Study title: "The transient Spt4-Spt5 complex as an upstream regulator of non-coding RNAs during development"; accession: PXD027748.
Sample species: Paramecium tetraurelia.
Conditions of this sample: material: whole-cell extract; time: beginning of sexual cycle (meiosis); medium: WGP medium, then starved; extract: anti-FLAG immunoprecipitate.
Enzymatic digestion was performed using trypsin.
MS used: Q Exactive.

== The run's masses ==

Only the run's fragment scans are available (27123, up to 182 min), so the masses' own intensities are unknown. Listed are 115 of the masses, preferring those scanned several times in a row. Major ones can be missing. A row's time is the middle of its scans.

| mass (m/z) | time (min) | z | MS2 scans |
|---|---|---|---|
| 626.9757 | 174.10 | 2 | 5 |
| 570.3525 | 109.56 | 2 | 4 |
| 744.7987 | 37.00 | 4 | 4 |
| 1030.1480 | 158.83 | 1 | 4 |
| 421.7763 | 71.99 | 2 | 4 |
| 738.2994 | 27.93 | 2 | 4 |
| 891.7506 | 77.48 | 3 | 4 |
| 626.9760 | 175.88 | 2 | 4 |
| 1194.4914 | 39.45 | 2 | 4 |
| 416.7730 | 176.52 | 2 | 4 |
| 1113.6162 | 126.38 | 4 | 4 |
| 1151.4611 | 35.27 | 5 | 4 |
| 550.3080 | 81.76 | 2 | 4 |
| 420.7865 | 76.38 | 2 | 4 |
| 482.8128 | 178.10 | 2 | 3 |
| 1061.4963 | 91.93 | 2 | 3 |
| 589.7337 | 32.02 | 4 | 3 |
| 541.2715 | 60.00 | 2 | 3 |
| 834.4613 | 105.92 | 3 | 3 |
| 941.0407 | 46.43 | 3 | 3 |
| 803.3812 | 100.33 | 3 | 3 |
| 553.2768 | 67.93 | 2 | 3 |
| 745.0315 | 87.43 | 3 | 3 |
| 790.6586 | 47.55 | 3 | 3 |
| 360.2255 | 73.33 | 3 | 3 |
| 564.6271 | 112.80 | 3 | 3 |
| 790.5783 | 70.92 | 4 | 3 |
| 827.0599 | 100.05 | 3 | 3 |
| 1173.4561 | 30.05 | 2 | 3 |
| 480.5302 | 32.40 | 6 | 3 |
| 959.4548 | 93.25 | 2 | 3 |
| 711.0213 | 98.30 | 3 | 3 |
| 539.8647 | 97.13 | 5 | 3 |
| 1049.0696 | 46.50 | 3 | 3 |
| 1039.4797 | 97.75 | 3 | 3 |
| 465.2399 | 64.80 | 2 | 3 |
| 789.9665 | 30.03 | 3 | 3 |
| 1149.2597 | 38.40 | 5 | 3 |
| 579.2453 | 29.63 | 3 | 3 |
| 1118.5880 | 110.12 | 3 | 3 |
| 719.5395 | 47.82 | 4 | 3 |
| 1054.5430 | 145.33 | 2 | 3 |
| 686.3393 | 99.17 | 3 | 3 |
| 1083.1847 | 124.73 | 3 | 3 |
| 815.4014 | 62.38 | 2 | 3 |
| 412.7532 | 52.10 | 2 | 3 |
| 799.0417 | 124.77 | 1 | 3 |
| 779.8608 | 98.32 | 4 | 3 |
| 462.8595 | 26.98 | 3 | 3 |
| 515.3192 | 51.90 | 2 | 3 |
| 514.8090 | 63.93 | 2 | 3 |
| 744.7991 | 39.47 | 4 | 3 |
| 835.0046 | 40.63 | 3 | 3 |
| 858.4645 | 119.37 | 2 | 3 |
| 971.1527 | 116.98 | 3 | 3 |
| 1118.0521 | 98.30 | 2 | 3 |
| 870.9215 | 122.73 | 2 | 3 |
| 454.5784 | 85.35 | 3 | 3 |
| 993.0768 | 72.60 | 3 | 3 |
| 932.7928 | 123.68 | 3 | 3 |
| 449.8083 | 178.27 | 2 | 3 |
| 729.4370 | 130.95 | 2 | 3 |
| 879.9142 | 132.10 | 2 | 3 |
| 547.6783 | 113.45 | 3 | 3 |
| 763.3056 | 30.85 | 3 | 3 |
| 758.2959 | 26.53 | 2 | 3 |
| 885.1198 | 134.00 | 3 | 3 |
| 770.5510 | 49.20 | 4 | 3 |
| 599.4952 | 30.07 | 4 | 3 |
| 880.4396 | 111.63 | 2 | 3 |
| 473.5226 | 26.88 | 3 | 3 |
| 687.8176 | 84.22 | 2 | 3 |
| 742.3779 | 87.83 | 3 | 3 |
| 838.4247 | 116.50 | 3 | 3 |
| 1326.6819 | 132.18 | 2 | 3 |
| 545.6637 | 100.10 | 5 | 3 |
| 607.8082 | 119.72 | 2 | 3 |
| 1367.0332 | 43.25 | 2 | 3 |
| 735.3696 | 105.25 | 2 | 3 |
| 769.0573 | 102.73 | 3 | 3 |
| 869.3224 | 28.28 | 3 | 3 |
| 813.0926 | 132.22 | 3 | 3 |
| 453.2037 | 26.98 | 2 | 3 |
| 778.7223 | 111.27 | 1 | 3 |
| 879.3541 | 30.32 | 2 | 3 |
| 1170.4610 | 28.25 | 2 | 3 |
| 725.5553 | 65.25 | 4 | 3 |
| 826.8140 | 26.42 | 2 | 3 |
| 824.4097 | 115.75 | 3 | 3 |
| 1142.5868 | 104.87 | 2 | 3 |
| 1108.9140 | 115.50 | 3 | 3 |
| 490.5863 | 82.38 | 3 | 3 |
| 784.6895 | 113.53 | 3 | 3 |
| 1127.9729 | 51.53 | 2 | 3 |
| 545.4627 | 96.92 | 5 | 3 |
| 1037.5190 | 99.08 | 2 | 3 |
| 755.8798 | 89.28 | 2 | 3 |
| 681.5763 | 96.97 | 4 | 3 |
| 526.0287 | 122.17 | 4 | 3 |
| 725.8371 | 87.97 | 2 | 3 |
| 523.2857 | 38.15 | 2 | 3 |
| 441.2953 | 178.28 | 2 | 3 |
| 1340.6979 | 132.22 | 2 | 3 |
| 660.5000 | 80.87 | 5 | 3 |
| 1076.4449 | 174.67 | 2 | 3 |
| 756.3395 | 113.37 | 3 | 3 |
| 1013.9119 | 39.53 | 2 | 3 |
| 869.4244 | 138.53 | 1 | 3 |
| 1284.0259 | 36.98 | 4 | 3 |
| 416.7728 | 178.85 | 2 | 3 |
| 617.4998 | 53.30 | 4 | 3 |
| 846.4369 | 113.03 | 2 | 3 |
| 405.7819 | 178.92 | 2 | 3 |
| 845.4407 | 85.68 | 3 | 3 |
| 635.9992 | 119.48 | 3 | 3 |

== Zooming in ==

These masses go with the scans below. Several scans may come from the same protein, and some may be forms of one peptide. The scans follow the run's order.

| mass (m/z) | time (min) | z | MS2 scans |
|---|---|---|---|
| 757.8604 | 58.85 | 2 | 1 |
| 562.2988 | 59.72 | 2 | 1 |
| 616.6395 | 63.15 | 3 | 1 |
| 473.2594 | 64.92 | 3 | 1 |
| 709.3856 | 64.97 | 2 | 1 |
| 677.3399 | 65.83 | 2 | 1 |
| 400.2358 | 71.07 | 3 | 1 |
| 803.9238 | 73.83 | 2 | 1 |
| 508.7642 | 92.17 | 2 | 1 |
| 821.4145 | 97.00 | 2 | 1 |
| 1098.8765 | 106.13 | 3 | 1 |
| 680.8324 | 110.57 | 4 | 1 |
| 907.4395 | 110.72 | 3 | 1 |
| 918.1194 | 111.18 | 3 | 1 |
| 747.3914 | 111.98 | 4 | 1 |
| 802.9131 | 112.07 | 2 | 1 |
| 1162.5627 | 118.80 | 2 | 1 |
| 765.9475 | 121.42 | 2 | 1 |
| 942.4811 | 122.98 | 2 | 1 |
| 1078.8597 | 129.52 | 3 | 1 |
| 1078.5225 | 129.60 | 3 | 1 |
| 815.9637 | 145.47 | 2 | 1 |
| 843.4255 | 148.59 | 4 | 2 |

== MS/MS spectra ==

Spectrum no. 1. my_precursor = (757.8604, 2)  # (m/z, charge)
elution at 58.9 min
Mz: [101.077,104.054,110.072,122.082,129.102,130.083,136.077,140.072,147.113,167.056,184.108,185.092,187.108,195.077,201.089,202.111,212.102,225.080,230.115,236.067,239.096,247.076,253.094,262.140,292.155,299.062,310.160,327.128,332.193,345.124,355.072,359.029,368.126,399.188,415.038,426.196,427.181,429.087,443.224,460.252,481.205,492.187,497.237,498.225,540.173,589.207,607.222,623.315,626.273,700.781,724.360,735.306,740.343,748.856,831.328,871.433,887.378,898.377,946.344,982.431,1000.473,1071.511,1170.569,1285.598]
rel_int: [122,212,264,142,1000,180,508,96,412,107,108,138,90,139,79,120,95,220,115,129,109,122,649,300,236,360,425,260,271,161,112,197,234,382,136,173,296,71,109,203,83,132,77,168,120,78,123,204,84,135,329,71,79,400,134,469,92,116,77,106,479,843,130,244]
What it could be:
- QTDVAEFTYQGQK (0.99)
From: Aconitate hydratase (GSPATT00018656001, A0DN34)
Fragment annotation:
129.102,y1-H2O+
136.077,Y immonium
147.113,y1+
201.089,int(AE)
212.102,b2-H2O+
230.115,b2+
327.128,b3-H2O+
332.193,y3+
426.196,b4-H2O+
427.181,b4-NH3+
443.224,y4-NH3+
460.252,y4+
497.237,b5-H2O+
498.225,b5-NH3+
623.315,y5+
626.273,b6-H2O+
724.360,y6+
748.856,precursor-H2O++
871.433,y7+
1000.473,y8+
1071.511,y9+
1170.569,y10+
1285.598,y11+

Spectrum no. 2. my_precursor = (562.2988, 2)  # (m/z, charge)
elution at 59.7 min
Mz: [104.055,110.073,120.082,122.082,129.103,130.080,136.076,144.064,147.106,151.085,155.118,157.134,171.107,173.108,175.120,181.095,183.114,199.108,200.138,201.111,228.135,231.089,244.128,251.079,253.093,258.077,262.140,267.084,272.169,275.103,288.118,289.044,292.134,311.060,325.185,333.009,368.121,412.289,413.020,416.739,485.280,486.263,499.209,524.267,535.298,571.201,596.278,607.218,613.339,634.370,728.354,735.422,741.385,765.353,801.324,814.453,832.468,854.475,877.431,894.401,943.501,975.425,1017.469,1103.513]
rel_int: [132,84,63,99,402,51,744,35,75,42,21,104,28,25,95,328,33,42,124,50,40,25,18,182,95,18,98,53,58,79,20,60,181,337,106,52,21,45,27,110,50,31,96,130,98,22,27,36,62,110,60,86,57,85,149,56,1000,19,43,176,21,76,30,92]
What it could be:
- YQPTVFVNR (0.99)
From: CCT-beta (GSPATT00001971001, A0D7B2)
Fragment annotation:
120.082,F immonium
136.076,Y immonium
175.120,y1+
275.103,b2-NH3+
292.134,b2+
416.739,y7++
535.298,y4+
634.370,y5+
735.422,y6+
814.453,y7-H2O+
832.468,y7+
943.501,y8-NH3+

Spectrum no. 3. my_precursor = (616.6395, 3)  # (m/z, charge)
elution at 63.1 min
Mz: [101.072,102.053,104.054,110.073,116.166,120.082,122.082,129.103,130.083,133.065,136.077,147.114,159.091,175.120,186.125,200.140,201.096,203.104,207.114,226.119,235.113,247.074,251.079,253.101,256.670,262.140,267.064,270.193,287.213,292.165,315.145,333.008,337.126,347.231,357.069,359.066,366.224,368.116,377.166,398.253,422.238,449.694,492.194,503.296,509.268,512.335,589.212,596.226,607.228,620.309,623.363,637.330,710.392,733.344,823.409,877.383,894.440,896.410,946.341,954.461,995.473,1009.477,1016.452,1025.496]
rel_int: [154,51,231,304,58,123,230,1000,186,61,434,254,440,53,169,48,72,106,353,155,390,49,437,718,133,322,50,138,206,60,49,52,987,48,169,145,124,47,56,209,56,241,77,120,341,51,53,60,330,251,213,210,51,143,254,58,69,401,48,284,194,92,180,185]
What it could be:
- LRQPQSEDAWQSFQK (0.99)
From: DNA-directed RNA polymerase subunit (PtRPB1, Q3SE61)
Fragment annotation:
101.072,Q immonium
120.082,F immonium
129.103,y1-H2O+
147.114,y1+
159.091,W immonium
270.193,b2+
398.253,b3+
422.238,y3+
509.268,y4+
620.309,y5-NH3+
623.363,b5+
637.330,y5+
710.392,b6+
823.409,y6+
894.440,y7+
954.461,b8+
1009.477,y8+
1025.496,b9+

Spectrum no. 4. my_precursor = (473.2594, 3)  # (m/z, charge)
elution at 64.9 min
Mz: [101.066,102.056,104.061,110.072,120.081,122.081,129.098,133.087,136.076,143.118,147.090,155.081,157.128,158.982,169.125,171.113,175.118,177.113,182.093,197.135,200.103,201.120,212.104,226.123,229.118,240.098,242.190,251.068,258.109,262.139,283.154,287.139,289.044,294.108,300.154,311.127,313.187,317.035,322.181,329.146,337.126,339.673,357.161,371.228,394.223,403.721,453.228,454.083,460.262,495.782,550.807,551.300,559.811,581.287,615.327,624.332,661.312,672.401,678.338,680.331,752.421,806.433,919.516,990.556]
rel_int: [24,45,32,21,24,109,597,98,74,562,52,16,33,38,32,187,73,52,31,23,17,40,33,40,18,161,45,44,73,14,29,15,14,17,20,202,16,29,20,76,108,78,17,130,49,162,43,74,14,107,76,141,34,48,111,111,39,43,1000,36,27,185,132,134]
What it could be:
- AVEQALKPQMFR (0.99)
From: Aconitate hydratase (GSPATT00018656001, A0DN34)
Fragment annotation:
102.056,E immonium
120.081,F immonium
143.118,a2+
171.113,b2+
175.118,y1+
200.103,int(QA)
229.118,int(VE)
240.098,int(EQ-H2O)
258.109,int(EQ)
300.154,b3+
313.187,int(QAL)
329.146,int(EQA)
339.673,y5++
357.161,int(PQM)
403.721,y6++
453.228,y3+
460.262,y7++
495.782,y8++
551.300,y9-NH3++
559.811,y9++
581.287,y4+
615.327,y10-H2O++
624.332,y10++
661.312,y5-NH3+
678.338,y5+
806.433,y6+
919.516,y7+
990.556,y8+

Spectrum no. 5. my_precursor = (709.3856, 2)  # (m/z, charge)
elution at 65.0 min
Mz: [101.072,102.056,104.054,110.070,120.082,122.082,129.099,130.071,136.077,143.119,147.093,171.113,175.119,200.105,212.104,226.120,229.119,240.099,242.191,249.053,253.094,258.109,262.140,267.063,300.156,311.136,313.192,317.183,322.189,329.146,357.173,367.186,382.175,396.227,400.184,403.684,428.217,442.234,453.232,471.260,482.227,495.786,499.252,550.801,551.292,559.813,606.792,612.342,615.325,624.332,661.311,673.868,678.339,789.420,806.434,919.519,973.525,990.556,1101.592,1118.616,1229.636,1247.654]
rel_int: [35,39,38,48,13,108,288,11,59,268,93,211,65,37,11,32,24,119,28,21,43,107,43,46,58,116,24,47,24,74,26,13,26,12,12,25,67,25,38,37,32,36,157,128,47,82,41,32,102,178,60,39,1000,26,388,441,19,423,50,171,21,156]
The same neutral mass as scan 4, in a different charge state and at about the same time. Shared peaks include scan 4's y3+, y5+, y6+, y7+, y8+, y8++, y9++ and y10++.
What it could be:
- AVEQALKPQMFR (0.99)
From: Aconitate hydratase (GSPATT00018656001, A0DN34)
Fragment annotation:
101.072,Q immonium
102.056,E immonium
104.054,M immonium
120.082,F immonium
143.119,a2+
171.113,b2+
175.119,y1+
200.105,int(QA)
226.120,int(PQ)
229.119,int(VE)
240.099,int(EQ-H2O)
258.109,int(EQ)
300.156,b3+
311.136,int(EQA-H2O)
322.189,y2+
329.146,int(EQA)
428.217,b4+
442.234,int(EQAL)
453.232,y3+
471.260,a5+
482.227,b5-NH3+
495.786,y8++
499.252,b5+
551.292,y9-NH3++
559.813,y9++
612.342,b6+
615.325,y10-H2O++
624.332,y10++
661.311,y5-NH3+
673.868,y11++
678.339,y5+
789.420,y6-NH3+
806.434,y6+
919.519,y7+
973.525,y8-NH3+
990.556,y8+
1101.592,y9-NH3+
1118.616,y9+
1229.636,y10-H2O+
1247.654,y10+

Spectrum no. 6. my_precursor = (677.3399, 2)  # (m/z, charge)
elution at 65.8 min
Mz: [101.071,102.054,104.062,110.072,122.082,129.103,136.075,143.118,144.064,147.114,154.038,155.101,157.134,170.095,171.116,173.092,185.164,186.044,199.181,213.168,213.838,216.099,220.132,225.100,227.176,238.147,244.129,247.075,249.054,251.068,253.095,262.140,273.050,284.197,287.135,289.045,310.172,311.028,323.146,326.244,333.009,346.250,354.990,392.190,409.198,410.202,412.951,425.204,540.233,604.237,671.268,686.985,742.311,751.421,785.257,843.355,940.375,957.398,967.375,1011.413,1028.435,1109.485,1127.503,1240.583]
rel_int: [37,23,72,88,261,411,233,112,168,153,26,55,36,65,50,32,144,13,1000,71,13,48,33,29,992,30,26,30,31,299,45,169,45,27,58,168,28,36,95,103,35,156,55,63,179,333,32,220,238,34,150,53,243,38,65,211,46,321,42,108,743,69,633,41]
What it could be:
- ILVANTAMDYDK (0.99)
From: CCT-beta (GSPATT00001971001, A0D7B2)
Fragment annotation:
129.103,y1-H2O+
136.075,Y immonium
147.114,y1+
173.092,int(TA)
199.181,a2+
216.099,int(NT)
227.176,b2+
244.129,y2-H2O+
247.075,int(MD)
262.140,y2+
284.197,int(LVA)
287.135,int(ANT)
326.244,b3+
425.204,y3+
540.233,y4+
671.268,y5+
742.311,y6+
843.355,y7+
940.375,y8-NH3+
957.398,y8+
1011.413,y9-NH3+
1028.435,y9+
1109.485,y10-H2O+
1127.503,y10+
1240.583,y11+

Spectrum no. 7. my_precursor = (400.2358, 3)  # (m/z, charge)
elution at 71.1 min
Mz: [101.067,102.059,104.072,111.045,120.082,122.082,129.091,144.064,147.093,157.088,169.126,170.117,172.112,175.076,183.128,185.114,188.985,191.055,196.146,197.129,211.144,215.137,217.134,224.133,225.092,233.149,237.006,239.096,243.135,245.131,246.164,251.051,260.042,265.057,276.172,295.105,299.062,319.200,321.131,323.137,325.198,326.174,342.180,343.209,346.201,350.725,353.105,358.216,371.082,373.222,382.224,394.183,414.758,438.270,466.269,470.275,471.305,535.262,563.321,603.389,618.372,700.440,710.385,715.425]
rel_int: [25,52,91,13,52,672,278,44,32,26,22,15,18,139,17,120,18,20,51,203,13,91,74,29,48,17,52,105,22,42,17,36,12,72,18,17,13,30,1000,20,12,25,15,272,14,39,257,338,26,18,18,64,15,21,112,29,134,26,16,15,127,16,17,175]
What it could be:
- QIEIPFKPAR (0.99)
From: Aconitate hydratase (GSPATT00018656001, A0DN34)
Fragment annotation:
120.082,F immonium
325.198,y3-H2O+
343.209,y3+
358.216,y6++
373.222,int(PFK)
414.758,y7++
466.269,b4-H2O+
470.275,y8-H2O++
471.305,y4+
563.321,b5-H2O+
618.372,y5+
710.385,b6-H2O+
715.425,y6+

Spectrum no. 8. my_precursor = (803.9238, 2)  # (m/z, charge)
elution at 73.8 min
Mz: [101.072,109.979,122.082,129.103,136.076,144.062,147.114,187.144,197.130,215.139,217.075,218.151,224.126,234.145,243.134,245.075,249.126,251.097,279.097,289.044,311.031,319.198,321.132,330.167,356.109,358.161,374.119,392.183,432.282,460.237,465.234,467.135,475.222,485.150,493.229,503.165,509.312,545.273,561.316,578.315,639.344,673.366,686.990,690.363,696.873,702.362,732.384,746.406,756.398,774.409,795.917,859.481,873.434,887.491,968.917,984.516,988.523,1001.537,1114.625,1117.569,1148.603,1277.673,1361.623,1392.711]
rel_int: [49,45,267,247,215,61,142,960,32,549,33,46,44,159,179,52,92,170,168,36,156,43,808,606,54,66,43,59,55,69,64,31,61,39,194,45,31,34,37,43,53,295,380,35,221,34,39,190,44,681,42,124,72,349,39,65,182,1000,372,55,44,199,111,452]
What it could be:
- TIDYLNLTGRPESK (0.99)
From: Aconitate hydratase (GSPATT00018656001, A0DN34)
Fragment annotation:
129.103,y1-H2O+
136.076,Y immonium
147.114,y1+
187.144,a2+
197.130,b2-H2O+
215.139,b2+
234.145,y2+
279.097,int(DY)
330.167,b3+
392.183,int(IDY)
460.237,y4+
465.234,a4+
475.222,b4-H2O+
493.229,b4+
639.344,y11++
673.366,y6+
756.398,y7-H2O+
774.409,y7+
887.491,y8+
984.516,y9-NH3+
1001.537,y9+
1114.625,y10+
1277.673,y11+
1392.711,y12+

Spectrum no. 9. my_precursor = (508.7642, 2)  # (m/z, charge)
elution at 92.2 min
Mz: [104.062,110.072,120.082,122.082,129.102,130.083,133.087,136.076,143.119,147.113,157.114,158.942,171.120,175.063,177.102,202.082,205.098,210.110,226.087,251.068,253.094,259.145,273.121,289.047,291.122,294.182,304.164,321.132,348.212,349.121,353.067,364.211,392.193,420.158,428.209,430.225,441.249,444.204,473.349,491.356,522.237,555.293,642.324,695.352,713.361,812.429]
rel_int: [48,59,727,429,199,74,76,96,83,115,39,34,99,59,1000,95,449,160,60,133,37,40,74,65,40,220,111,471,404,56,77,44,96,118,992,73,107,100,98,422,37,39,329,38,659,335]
What it could be:
- GFVASNFFK (0.99)
From: DNA-directed RNA polymerase subunit (PtRPB1, Q3SE61)
Fragment annotation:
120.082,F immonium
129.102,y1-H2O+
147.113,y1+
177.102,a2+
202.082,int(SN)
205.098,b2+
273.121,int(ASN)
294.182,y2+
304.164,b3+
441.249,y3+
555.293,y4+
642.324,y5+
695.352,y6-H2O+
713.361,y6+
812.429,y7+

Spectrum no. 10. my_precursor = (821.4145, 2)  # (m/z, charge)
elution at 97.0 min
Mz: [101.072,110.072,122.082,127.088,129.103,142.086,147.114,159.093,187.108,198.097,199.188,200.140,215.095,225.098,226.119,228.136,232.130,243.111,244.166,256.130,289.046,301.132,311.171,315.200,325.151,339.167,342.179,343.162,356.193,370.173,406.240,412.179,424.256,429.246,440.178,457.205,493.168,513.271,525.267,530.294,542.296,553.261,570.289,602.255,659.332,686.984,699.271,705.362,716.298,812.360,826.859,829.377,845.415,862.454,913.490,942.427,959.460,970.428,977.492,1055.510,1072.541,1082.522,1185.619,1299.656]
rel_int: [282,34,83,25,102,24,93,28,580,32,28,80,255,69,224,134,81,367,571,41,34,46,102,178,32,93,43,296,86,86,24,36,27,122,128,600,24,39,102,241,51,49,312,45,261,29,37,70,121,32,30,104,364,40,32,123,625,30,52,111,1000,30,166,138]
What it could be:
- DVQNILNWETNAPK (0.99)
From: Aconitate hydratase (GSPATT00018656001, A0DN34)
Fragment annotation:
101.072,Q immonium
129.103,y1-H2O+
147.114,y1+
159.093,W immonium
187.108,a2+
200.140,int(VQ-CO)
228.136,int(VQ)
243.111,int(QN)
244.166,y2+
301.132,int(NW)
315.200,y3+
325.151,b3-H2O+
342.179,int(VQN)
343.162,b3+
356.193,int(QNI)
429.246,y4+
440.178,b4-NH3+
457.205,b4+
513.271,y5-NH3+
530.294,y5+
542.296,a5+
553.261,b5-NH3+
570.289,b5+
659.332,y6+
705.362,y12-H2O++
845.415,y7+
942.427,y8-NH3+
959.460,y8+
1055.510,y9-NH3+
1072.541,y9+
1185.619,y10+

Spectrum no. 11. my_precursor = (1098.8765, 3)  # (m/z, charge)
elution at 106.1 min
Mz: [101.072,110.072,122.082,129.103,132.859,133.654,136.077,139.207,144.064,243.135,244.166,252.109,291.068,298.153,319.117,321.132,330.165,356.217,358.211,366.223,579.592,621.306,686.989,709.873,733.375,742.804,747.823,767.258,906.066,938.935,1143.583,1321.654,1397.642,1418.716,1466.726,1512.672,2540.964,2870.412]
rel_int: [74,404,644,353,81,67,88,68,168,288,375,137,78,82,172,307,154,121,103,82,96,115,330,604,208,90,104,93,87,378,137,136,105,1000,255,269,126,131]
What it could be:
- TDLYQWKPESTYIHNPPFFQTTELNPK (0.60)
- another sequence or form (0.40)
From: Aconitate hydratase (GSPATT00018656001, A0DN34), if the peptide is right
Fragment annotation:
110.072,H immonium
136.077,Y immonium
244.166,y2+
252.109,int(HN)
330.165,b3+
358.211,y3+
709.873,y12++
938.935,b15++
1321.654,y11+
1418.716,y12+
1512.672,b12+

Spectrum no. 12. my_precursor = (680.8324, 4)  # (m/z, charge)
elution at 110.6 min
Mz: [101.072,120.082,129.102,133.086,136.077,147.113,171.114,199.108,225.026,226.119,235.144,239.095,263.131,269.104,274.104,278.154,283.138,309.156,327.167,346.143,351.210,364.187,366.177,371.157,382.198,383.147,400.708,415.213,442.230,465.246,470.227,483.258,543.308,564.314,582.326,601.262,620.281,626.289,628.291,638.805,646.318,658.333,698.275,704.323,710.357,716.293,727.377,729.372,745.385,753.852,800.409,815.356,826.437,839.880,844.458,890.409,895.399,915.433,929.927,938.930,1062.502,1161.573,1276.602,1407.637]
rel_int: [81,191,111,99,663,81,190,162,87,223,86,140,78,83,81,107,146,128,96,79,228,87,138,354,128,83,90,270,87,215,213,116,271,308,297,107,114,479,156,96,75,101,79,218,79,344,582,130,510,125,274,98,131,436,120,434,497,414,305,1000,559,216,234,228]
What it could be:
- VGPQTVYVPTGDVMDVFDAADKHMK (0.99)
From: Aconitate hydratase (GSPATT00018656001, A0DN34)
Fragment annotation:
101.072,Q immonium
120.082,F immonium
129.102,a2+
136.077,Y immonium
147.113,y1+
171.114,int(PT-CO)
199.108,int(PT)
226.119,int(PQ)
274.104,int(TGD)
278.154,y2+
309.156,int(PQT-H2O)
327.167,int(PQT)
346.143,int(DVM)
364.187,int(TVY)
371.157,int(PTGD)
400.708,y7++
415.213,y3+
465.246,b5-H2O+
470.227,int(PTGDV)
483.258,b5+
543.308,y4+
564.314,b6-H2O+
582.326,b6+
601.262,int(PTGDVM)
626.289,y17+++
638.805,y11++
658.333,y5+
704.323,y12++
727.377,b7-H2O+
729.372,y6+
745.385,b7+
753.852,y13++
800.409,y7+
826.437,b8-H2O+
839.880,y15++
844.458,b8+
890.409,y16++
915.433,y8+
929.927,y17-H2O++
938.930,y17++
1062.502,y9+
1161.573,y10+
1276.602,y11+
1407.637,y12+

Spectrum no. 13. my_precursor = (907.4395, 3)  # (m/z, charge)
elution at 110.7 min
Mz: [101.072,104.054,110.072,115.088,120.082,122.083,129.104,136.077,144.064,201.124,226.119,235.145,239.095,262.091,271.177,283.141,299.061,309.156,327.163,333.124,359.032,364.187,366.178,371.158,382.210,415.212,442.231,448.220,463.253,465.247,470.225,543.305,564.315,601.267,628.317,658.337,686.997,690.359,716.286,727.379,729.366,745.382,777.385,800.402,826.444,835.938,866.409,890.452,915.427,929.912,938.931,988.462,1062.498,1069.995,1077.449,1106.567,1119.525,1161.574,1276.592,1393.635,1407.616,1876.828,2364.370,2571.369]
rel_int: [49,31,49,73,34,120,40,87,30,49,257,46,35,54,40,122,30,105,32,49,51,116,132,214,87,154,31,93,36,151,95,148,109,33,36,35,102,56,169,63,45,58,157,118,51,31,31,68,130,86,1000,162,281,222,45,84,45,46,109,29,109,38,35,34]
Same neutral mass as scan 12, at another charge and at about the same time. Shared peaks include that scan's y6+, y7+, y8+, y9+, y10+, y11+, y12+ and y17++.
What it could be:
- VGPQTVYVPTGDVMDVFDAADKHMK (0.99)
From: Aconitate hydratase (GSPATT00018656001, A0DN34)
Fragment annotation:
104.054,M immonium
110.072,H immonium
120.082,F immonium
129.104,a2+
136.077,Y immonium
201.124,int(TV)
226.119,int(PQ)
283.141,int(GPQ)
309.156,int(PQT-H2O)
327.163,int(PQT)
364.187,int(TVY)
382.210,b4+
415.212,y3+
463.253,int(TVYV)
465.247,b5-H2O+
470.225,int(PTGDV)
543.305,y4+
564.315,b6-H2O+
658.337,y5+
727.379,b7-H2O+
729.366,y6+
745.382,b7+
800.402,y7+
826.444,b8-H2O+
915.427,y8+
929.912,y17-H2O++
938.931,y17++
988.462,y18++
1062.498,y9+
1069.995,y19++
1119.525,y20++
1161.574,y10+
1276.592,y11+
1407.616,y12+
1876.828,y17+

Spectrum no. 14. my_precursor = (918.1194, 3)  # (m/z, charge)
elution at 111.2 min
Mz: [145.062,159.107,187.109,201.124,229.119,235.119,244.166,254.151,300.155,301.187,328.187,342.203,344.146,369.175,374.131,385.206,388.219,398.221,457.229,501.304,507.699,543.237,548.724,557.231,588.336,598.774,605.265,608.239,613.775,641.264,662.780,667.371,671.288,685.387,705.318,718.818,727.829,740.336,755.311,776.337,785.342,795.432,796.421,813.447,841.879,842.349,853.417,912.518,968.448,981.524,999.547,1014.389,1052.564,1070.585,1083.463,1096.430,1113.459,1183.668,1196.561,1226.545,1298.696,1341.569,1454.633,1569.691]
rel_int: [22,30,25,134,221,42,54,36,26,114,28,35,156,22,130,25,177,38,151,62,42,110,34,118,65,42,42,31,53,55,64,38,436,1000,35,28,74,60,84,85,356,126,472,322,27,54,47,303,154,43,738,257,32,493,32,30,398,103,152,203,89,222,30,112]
What it could be:
- SGNDPHFSGDVLDLDLASVQPSLSGPK (0.99)
From: Aconitate hydratase (GSPATT00018656001, A0DN34)
Fragment annotation:
145.062,b2+
187.109,int(SV)
201.124,int(SL)
229.119,int(LD)
235.119,int(PH)
244.166,y2+
300.155,int(DLA)
301.187,y3+
328.187,int(DVL)
342.203,int(LDL)
344.146,int(DLD)
374.131,b4+
385.206,int(GDVL)
388.219,y4+
398.221,y8-H2O++
457.229,int(LDLD)
501.304,y5+
507.699,b10++
548.724,b11-NH3++
557.231,b11++
588.336,y6+
605.265,b12-NH3++
608.239,b6+
613.775,b12++
641.264,int(PHFSGD)
662.780,b13-NH3++
671.288,b13++
685.387,y7+
727.829,b14++
755.311,b7+
776.337,b15-H2O++
785.342,b15++
795.432,y8-H2O+
796.421,y8-NH3+
813.447,y8+
841.879,b16++
842.349,b8+
912.518,y9+
999.547,y10+
1014.389,b10+
1052.564,y11-H2O+
1070.585,y11+
1096.430,b11-NH3+
1113.459,b11+
1183.668,y12+
1226.545,b12+
1298.696,y13+
1341.569,b13+
1569.691,b15+

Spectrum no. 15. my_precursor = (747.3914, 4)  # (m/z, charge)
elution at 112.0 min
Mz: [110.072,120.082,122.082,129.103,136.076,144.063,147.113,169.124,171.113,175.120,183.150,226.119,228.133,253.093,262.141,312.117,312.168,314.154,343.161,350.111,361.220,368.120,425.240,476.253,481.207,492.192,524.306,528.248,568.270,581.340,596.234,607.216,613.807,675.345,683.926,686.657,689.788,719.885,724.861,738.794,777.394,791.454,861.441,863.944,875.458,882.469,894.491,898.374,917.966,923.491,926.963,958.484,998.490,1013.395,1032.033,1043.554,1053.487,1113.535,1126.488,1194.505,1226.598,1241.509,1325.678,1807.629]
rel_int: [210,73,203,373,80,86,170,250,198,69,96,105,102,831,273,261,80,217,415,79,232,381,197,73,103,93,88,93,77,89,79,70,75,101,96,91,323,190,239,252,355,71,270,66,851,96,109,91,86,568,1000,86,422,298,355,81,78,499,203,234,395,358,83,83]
What it could be:
- LGGDPQKINPLCPVDLVIDHSVQADVSR picked at isotope +1 (0.99)
From: Aconitate hydratase (GSPATT00018656001, A0DN34)
Fragment annotation:
110.072,H immonium
171.113,b2+
175.120,y1+
226.119,int(PQ)
228.133,b3+
253.093,int(DH)
314.154,int(PLC)
343.161,b4+
361.220,y3+
425.240,int(PVDL)
476.253,y4+
524.306,int(PVDLV)
568.270,b6+
581.340,int(PQKIN)
613.807,y11++
675.345,y6+
719.885,y13++
777.394,y14++
791.454,b8-H2O+
861.441,y8+
875.458,y16++
917.966,y17-H2O++
923.491,b9+
926.963,y17++
998.490,y9+
1032.033,y19++
1113.535,y10+
1226.598,y11+
1325.678,y12+

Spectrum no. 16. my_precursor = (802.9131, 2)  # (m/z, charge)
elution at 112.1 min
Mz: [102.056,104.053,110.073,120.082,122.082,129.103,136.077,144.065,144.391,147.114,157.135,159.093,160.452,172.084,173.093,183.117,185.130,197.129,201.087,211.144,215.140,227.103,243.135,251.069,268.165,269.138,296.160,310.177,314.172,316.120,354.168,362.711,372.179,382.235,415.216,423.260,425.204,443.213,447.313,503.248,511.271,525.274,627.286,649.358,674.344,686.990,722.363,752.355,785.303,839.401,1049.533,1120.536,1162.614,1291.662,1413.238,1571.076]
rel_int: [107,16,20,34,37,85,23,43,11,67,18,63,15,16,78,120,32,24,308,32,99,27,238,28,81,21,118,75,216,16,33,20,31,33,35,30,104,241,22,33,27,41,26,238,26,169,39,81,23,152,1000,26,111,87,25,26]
What it could be:
- EAIELPLSCPELYK (0.99)
From: AAA+ ATPase domain-containing protein (GSPATT00025927001, A0EE66)
Fragment annotation:
102.056,a1+
129.103,y1-H2O+
136.077,Y immonium
147.114,y1+
157.135,int(AI-CO)
173.093,a2+
185.130,int(AI)
201.087,b2+
211.144,int(LP)
215.140,int(IE-CO)
227.103,int(PE)
243.135,int(IE)
296.160,b3-H2O+
310.177,y2+
314.172,b3+
423.260,y3+
425.204,b4-H2O+
443.213,b4+
503.248,int(PELY)
525.274,y9++
627.286,int(PLSCPE)
649.358,y5+
752.355,y6+
839.401,y7+
1049.533,y9+
1162.614,y10+
1291.662,y11+

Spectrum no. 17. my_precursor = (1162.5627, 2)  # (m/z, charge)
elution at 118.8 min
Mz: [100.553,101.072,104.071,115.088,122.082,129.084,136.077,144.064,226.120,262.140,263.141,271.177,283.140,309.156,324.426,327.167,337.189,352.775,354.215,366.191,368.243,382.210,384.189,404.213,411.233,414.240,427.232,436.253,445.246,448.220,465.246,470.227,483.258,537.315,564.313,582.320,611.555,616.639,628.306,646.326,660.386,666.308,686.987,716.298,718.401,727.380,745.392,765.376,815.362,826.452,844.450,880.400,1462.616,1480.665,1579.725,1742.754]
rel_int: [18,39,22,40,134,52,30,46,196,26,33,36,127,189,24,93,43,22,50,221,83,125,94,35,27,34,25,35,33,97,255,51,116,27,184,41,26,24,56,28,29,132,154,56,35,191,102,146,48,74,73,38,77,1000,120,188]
Compared with scan 13, this peptide measures about 396.19 Da lighter. The peaks in common include that scan's b4+ and b7+. Shifted by that mass: scan 13's y7+ to 404.213 (y4+ here), y9+ to 666.308 (y6+ here), y10+ to 765.376 (y7+ here), y11+ to 880.400 (y8+ here), y17+ to 1480.665 (y14+ here).
What it could be:
- VGPQTVYVPTGDVMDVFDAADK (0.90)
From: Aconitate hydratase (GSPATT00018656001, A0DN34)
Fragment annotation:
136.077,Y immonium
226.120,int(PQ)
262.140,y2+
283.140,int(GPQ)
309.156,int(PQT-H2O)
327.167,int(PQT)
354.215,a4+
382.210,b4+
384.189,int(GPQT)
404.213,y4+
465.246,b5-H2O+
470.227,int(PTGDV)
483.258,b5+
564.313,b6-H2O+
582.320,b6+
666.308,y6+
727.380,b7-H2O+
745.392,b7+
765.376,y7+
826.452,b8-H2O+
844.450,b8+
880.400,y8+
1480.665,y14+
1579.725,y15+

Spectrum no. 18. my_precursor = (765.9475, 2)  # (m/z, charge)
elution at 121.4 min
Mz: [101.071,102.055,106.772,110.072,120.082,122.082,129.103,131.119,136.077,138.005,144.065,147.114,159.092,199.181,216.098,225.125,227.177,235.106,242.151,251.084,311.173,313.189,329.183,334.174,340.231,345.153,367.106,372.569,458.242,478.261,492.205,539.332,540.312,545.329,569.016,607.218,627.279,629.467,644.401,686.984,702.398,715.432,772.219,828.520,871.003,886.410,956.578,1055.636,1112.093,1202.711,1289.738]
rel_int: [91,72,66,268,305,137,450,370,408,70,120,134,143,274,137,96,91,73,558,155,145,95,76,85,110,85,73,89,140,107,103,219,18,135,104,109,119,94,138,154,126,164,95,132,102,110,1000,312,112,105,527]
What it could be:
- LQSFVGAIAVADLVK (0.99)
From: CCT-beta (GSPATT00001971001, A0D7B2)
Fragment annotation:
101.071,Q immonium
120.082,F immonium
129.103,y1-H2O+
147.114,y1+
216.098,int(QS)
225.125,b2-NH3+
235.106,int(SF)
242.151,b2+
311.173,b3-H2O+
313.189,int(GAIA)
329.183,b3+
334.174,int(SFV)
458.242,b4-H2O+
545.329,y5+
644.401,y6+
715.432,y7+
828.520,y8+
956.578,y10+
1055.636,y11+
1202.711,y12+
1289.738,y13+

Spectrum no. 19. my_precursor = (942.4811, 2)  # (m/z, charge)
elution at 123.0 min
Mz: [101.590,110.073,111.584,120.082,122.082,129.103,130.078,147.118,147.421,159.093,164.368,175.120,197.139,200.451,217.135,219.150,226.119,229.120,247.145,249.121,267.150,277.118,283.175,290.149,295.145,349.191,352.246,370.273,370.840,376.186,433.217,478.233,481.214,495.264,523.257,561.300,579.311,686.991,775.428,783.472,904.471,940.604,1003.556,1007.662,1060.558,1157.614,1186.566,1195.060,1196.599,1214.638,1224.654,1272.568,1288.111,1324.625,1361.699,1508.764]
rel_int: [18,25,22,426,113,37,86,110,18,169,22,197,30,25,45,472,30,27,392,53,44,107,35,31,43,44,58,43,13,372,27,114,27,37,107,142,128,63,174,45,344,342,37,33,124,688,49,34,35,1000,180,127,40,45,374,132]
What it could be:
- FVEFFGPGVETLSLADR (0.99)
From: Aconitate hydratase (GSPATT00018656001, A0DN34)
Fragment annotation:
120.082,F immonium
175.120,y1+
219.150,a2+
229.120,int(VE)
247.145,b2+
249.121,int(EF-CO)
267.150,int(FF-CO)
277.118,int(EF)
290.149,y2+
295.145,int(FF)
376.186,b3+
523.257,b4+
561.300,y5+
579.311,y11++
775.428,y7+
904.471,y8+
1003.556,y9+
1060.558,y10+
1157.614,y11+
1214.638,y12+
1361.699,y13+
1508.764,y14+

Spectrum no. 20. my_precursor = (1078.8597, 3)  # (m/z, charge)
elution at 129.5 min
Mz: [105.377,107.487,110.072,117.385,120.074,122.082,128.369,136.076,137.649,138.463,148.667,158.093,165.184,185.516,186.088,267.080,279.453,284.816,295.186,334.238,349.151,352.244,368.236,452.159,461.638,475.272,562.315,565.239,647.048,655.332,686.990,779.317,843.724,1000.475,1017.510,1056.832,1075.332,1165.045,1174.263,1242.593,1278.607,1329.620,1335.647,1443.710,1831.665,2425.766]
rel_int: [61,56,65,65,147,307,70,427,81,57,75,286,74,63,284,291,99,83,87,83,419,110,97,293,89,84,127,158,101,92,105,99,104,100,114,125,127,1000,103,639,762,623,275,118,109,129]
What it could be:
- NAYCLLNLGDFITTDHISPAGSISENSPAGR picked at isotope +1 (0.90)
From: Aconitate hydratase (GSPATT00018656001, A0DN34)
Fragment annotation:
110.072,H immonium
136.076,Y immonium
158.093,a2+
186.088,b2+
267.080,int(YC)
349.151,b3+
452.159,b4+
565.239,b5+
1000.475,y10-NH3+
1017.510,y10+
1165.045,y23++
1242.593,y13+
1278.607,y25++
1329.620,y14+

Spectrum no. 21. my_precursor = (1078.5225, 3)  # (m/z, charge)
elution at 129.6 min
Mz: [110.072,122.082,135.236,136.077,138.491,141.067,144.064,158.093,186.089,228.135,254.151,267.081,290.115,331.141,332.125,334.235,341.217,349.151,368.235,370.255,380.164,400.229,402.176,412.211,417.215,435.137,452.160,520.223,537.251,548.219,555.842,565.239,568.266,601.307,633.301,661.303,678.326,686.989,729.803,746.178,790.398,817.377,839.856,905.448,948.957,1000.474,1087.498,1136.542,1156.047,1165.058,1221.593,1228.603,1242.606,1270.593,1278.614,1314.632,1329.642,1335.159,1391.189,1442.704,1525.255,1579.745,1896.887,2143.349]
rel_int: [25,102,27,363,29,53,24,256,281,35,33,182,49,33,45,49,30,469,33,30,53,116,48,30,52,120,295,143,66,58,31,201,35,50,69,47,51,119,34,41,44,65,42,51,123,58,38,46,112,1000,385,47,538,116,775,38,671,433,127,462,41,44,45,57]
What it could be:
- NAYCLLNLGDFITTDHISPAGSISENSPAGR (0.99)
From: Aconitate hydratase (GSPATT00018656001, A0DN34)
Fragment annotation:
110.072,H immonium
136.077,Y immonium
158.093,a2+
186.089,b2+
228.135,int(LN)
267.081,int(YC)
331.141,b3-H2O+
332.125,b3-NH3+
341.217,int(LLN)
349.151,b3+
380.164,int(YCL)
400.229,y4+
435.137,b4-NH3+
452.160,b4+
537.251,a5+
548.219,b5-NH3+
565.239,b5+
601.307,y6+
661.303,b6-NH3+
678.326,b6+
790.398,y16++
817.377,y8+
905.448,b8+
948.957,y19++
1000.474,y10-NH3+
1136.542,y22++
1156.047,y23-H2O++
1165.058,y23++
1221.593,y24++
1242.606,y13+
1278.614,y25++
1329.642,y14+
1335.159,y26++
1442.704,y15+
1896.887,y19+

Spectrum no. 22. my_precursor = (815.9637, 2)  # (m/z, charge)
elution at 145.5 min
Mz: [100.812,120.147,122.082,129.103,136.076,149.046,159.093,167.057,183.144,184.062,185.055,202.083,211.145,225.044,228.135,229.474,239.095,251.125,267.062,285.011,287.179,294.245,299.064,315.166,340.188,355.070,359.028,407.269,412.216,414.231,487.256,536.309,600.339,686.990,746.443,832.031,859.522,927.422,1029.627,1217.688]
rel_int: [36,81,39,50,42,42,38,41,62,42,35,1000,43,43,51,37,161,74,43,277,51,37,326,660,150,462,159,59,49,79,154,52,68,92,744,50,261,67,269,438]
What it could be:
- SNLVGMGILPLEFLK (0.99)
From: Aconitate hydratase (GSPATT00018656001, A0DN34)
Fragment annotation:
129.103,y1-H2O+
185.055,b2-NH3+
202.083,b2+
211.145,int(LP)
228.135,int(NL)
315.166,b3+
340.188,int(PLE)
407.269,y3+
414.231,b4+
487.256,int(PLEF)
536.309,y4+
600.339,y11-H2O++
746.443,y6+
859.522,y7+
1029.627,y9+
1217.688,y11+

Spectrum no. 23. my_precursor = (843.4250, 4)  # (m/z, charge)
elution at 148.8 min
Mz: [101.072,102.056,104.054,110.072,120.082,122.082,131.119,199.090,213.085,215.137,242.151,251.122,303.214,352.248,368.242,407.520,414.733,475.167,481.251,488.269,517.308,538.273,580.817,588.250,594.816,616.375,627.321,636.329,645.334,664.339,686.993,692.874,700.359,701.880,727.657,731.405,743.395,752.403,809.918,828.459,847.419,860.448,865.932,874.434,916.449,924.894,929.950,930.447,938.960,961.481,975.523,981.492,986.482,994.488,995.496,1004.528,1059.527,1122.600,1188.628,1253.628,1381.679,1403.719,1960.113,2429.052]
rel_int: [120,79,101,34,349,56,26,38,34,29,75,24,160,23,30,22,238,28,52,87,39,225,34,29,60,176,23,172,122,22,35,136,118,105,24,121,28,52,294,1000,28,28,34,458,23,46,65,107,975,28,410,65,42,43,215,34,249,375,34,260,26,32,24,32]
What it could be: none found

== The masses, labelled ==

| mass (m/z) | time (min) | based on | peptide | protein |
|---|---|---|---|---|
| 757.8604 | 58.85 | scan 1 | QTDVAEFTYQGQK | Aconitate hydratase (A0DN34) |
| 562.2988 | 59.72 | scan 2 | YQPTVFVNR | CCT-beta (A0D7B2) |
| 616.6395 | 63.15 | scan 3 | LRQPQSEDAWQSFQK | PtRPB1 |
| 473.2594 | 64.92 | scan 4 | AVEQALKPQMFR | Aconitate hydratase (A0DN34) |
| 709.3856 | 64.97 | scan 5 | AVEQALKPQMFR | Aconitate hydratase (A0DN34) |
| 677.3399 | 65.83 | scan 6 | ILVANTAMDYDK | CCT-beta (A0D7B2) |
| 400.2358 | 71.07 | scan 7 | QIEIPFKPAR | Aconitate hydratase (A0DN34) |
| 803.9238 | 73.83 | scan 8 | TIDYLNLTGRPESK | Aconitate hydratase (A0DN34) |
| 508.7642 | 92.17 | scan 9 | GFVASNFFK | PtRPB1 |
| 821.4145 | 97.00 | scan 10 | DVQNILNWETNAPK | Aconitate hydratase (A0DN34) |
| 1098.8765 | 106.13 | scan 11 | TDLYQWKPESTYIHNPPFFQTTELNPK (uncertain) | Aconitate hydratase (A0DN34), if the peptide is right |
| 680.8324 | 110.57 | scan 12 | VGPQTVYVPTGDVMDVFDAADKHMK | Aconitate hydratase (A0DN34) |
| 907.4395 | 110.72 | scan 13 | VGPQTVYVPTGDVMDVFDAADKHMK | Aconitate hydratase (A0DN34) |
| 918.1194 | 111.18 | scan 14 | SGNDPHFSGDVLDLDLASVQPSLSGPK | Aconitate hydratase (A0DN34) |
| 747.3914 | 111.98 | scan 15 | LGGDPQKINPLCPVDLVIDHSVQADVSR picked at isotope +1 | Aconitate hydratase (A0DN34) |
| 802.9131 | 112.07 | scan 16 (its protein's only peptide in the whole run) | EAIELPLSCPELYK | AAA+ ATPase domain-containing protein (A0EE66) (rests on one peptide) |
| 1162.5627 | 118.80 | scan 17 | VGPQTVYVPTGDVMDVFDAADK | Aconitate hydratase (A0DN34) |
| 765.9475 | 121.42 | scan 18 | LQSFVGAIAVADLVK | CCT-beta (A0D7B2) |
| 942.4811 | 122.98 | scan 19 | FVEFFGPGVETLSLADR | Aconitate hydratase (A0DN34) |
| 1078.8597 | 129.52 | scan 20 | NAYCLLNLGDFITTDHISPAGSISENSPAGR picked at isotope +1 | Aconitate hydratase (A0DN34) |
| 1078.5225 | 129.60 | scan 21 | NAYCLLNLGDFITTDHISPAGSISENSPAGR | Aconitate hydratase (A0DN34) |
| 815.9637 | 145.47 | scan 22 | SNLVGMGILPLEFLK | Aconitate hydratase (A0DN34) |
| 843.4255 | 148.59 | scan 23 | unknown | - |

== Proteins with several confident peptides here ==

- Scans 1, 4, 5, 7, 8, 10, 12, 13, 14, 15, 17, 19, 20, 21 and 22: 12 peptides of Aconitate hydratase (GSPATT00018656001, A0DN34). These scans cover residues 71-94, 119-146, 289-305, 328-341, 360-386, 414-426, 604-615, 669-699, 742-766 and 811-825 of its 896 residues. Scan 11 may belong here too.
- Scans 2, 6 and 18: 3 peptides of CCT-beta (GSPATT00001971001, A0D7B2). These scans cover residues 26-40, 240-251 and 288-296 of its 536 residues.
- Scans 3 and 9: 2 peptides of DNA-directed RNA polymerase subunit (PtRPB1, Q3SE61). These scans cover residues 116-130 and 804-812 of its 1751 residues.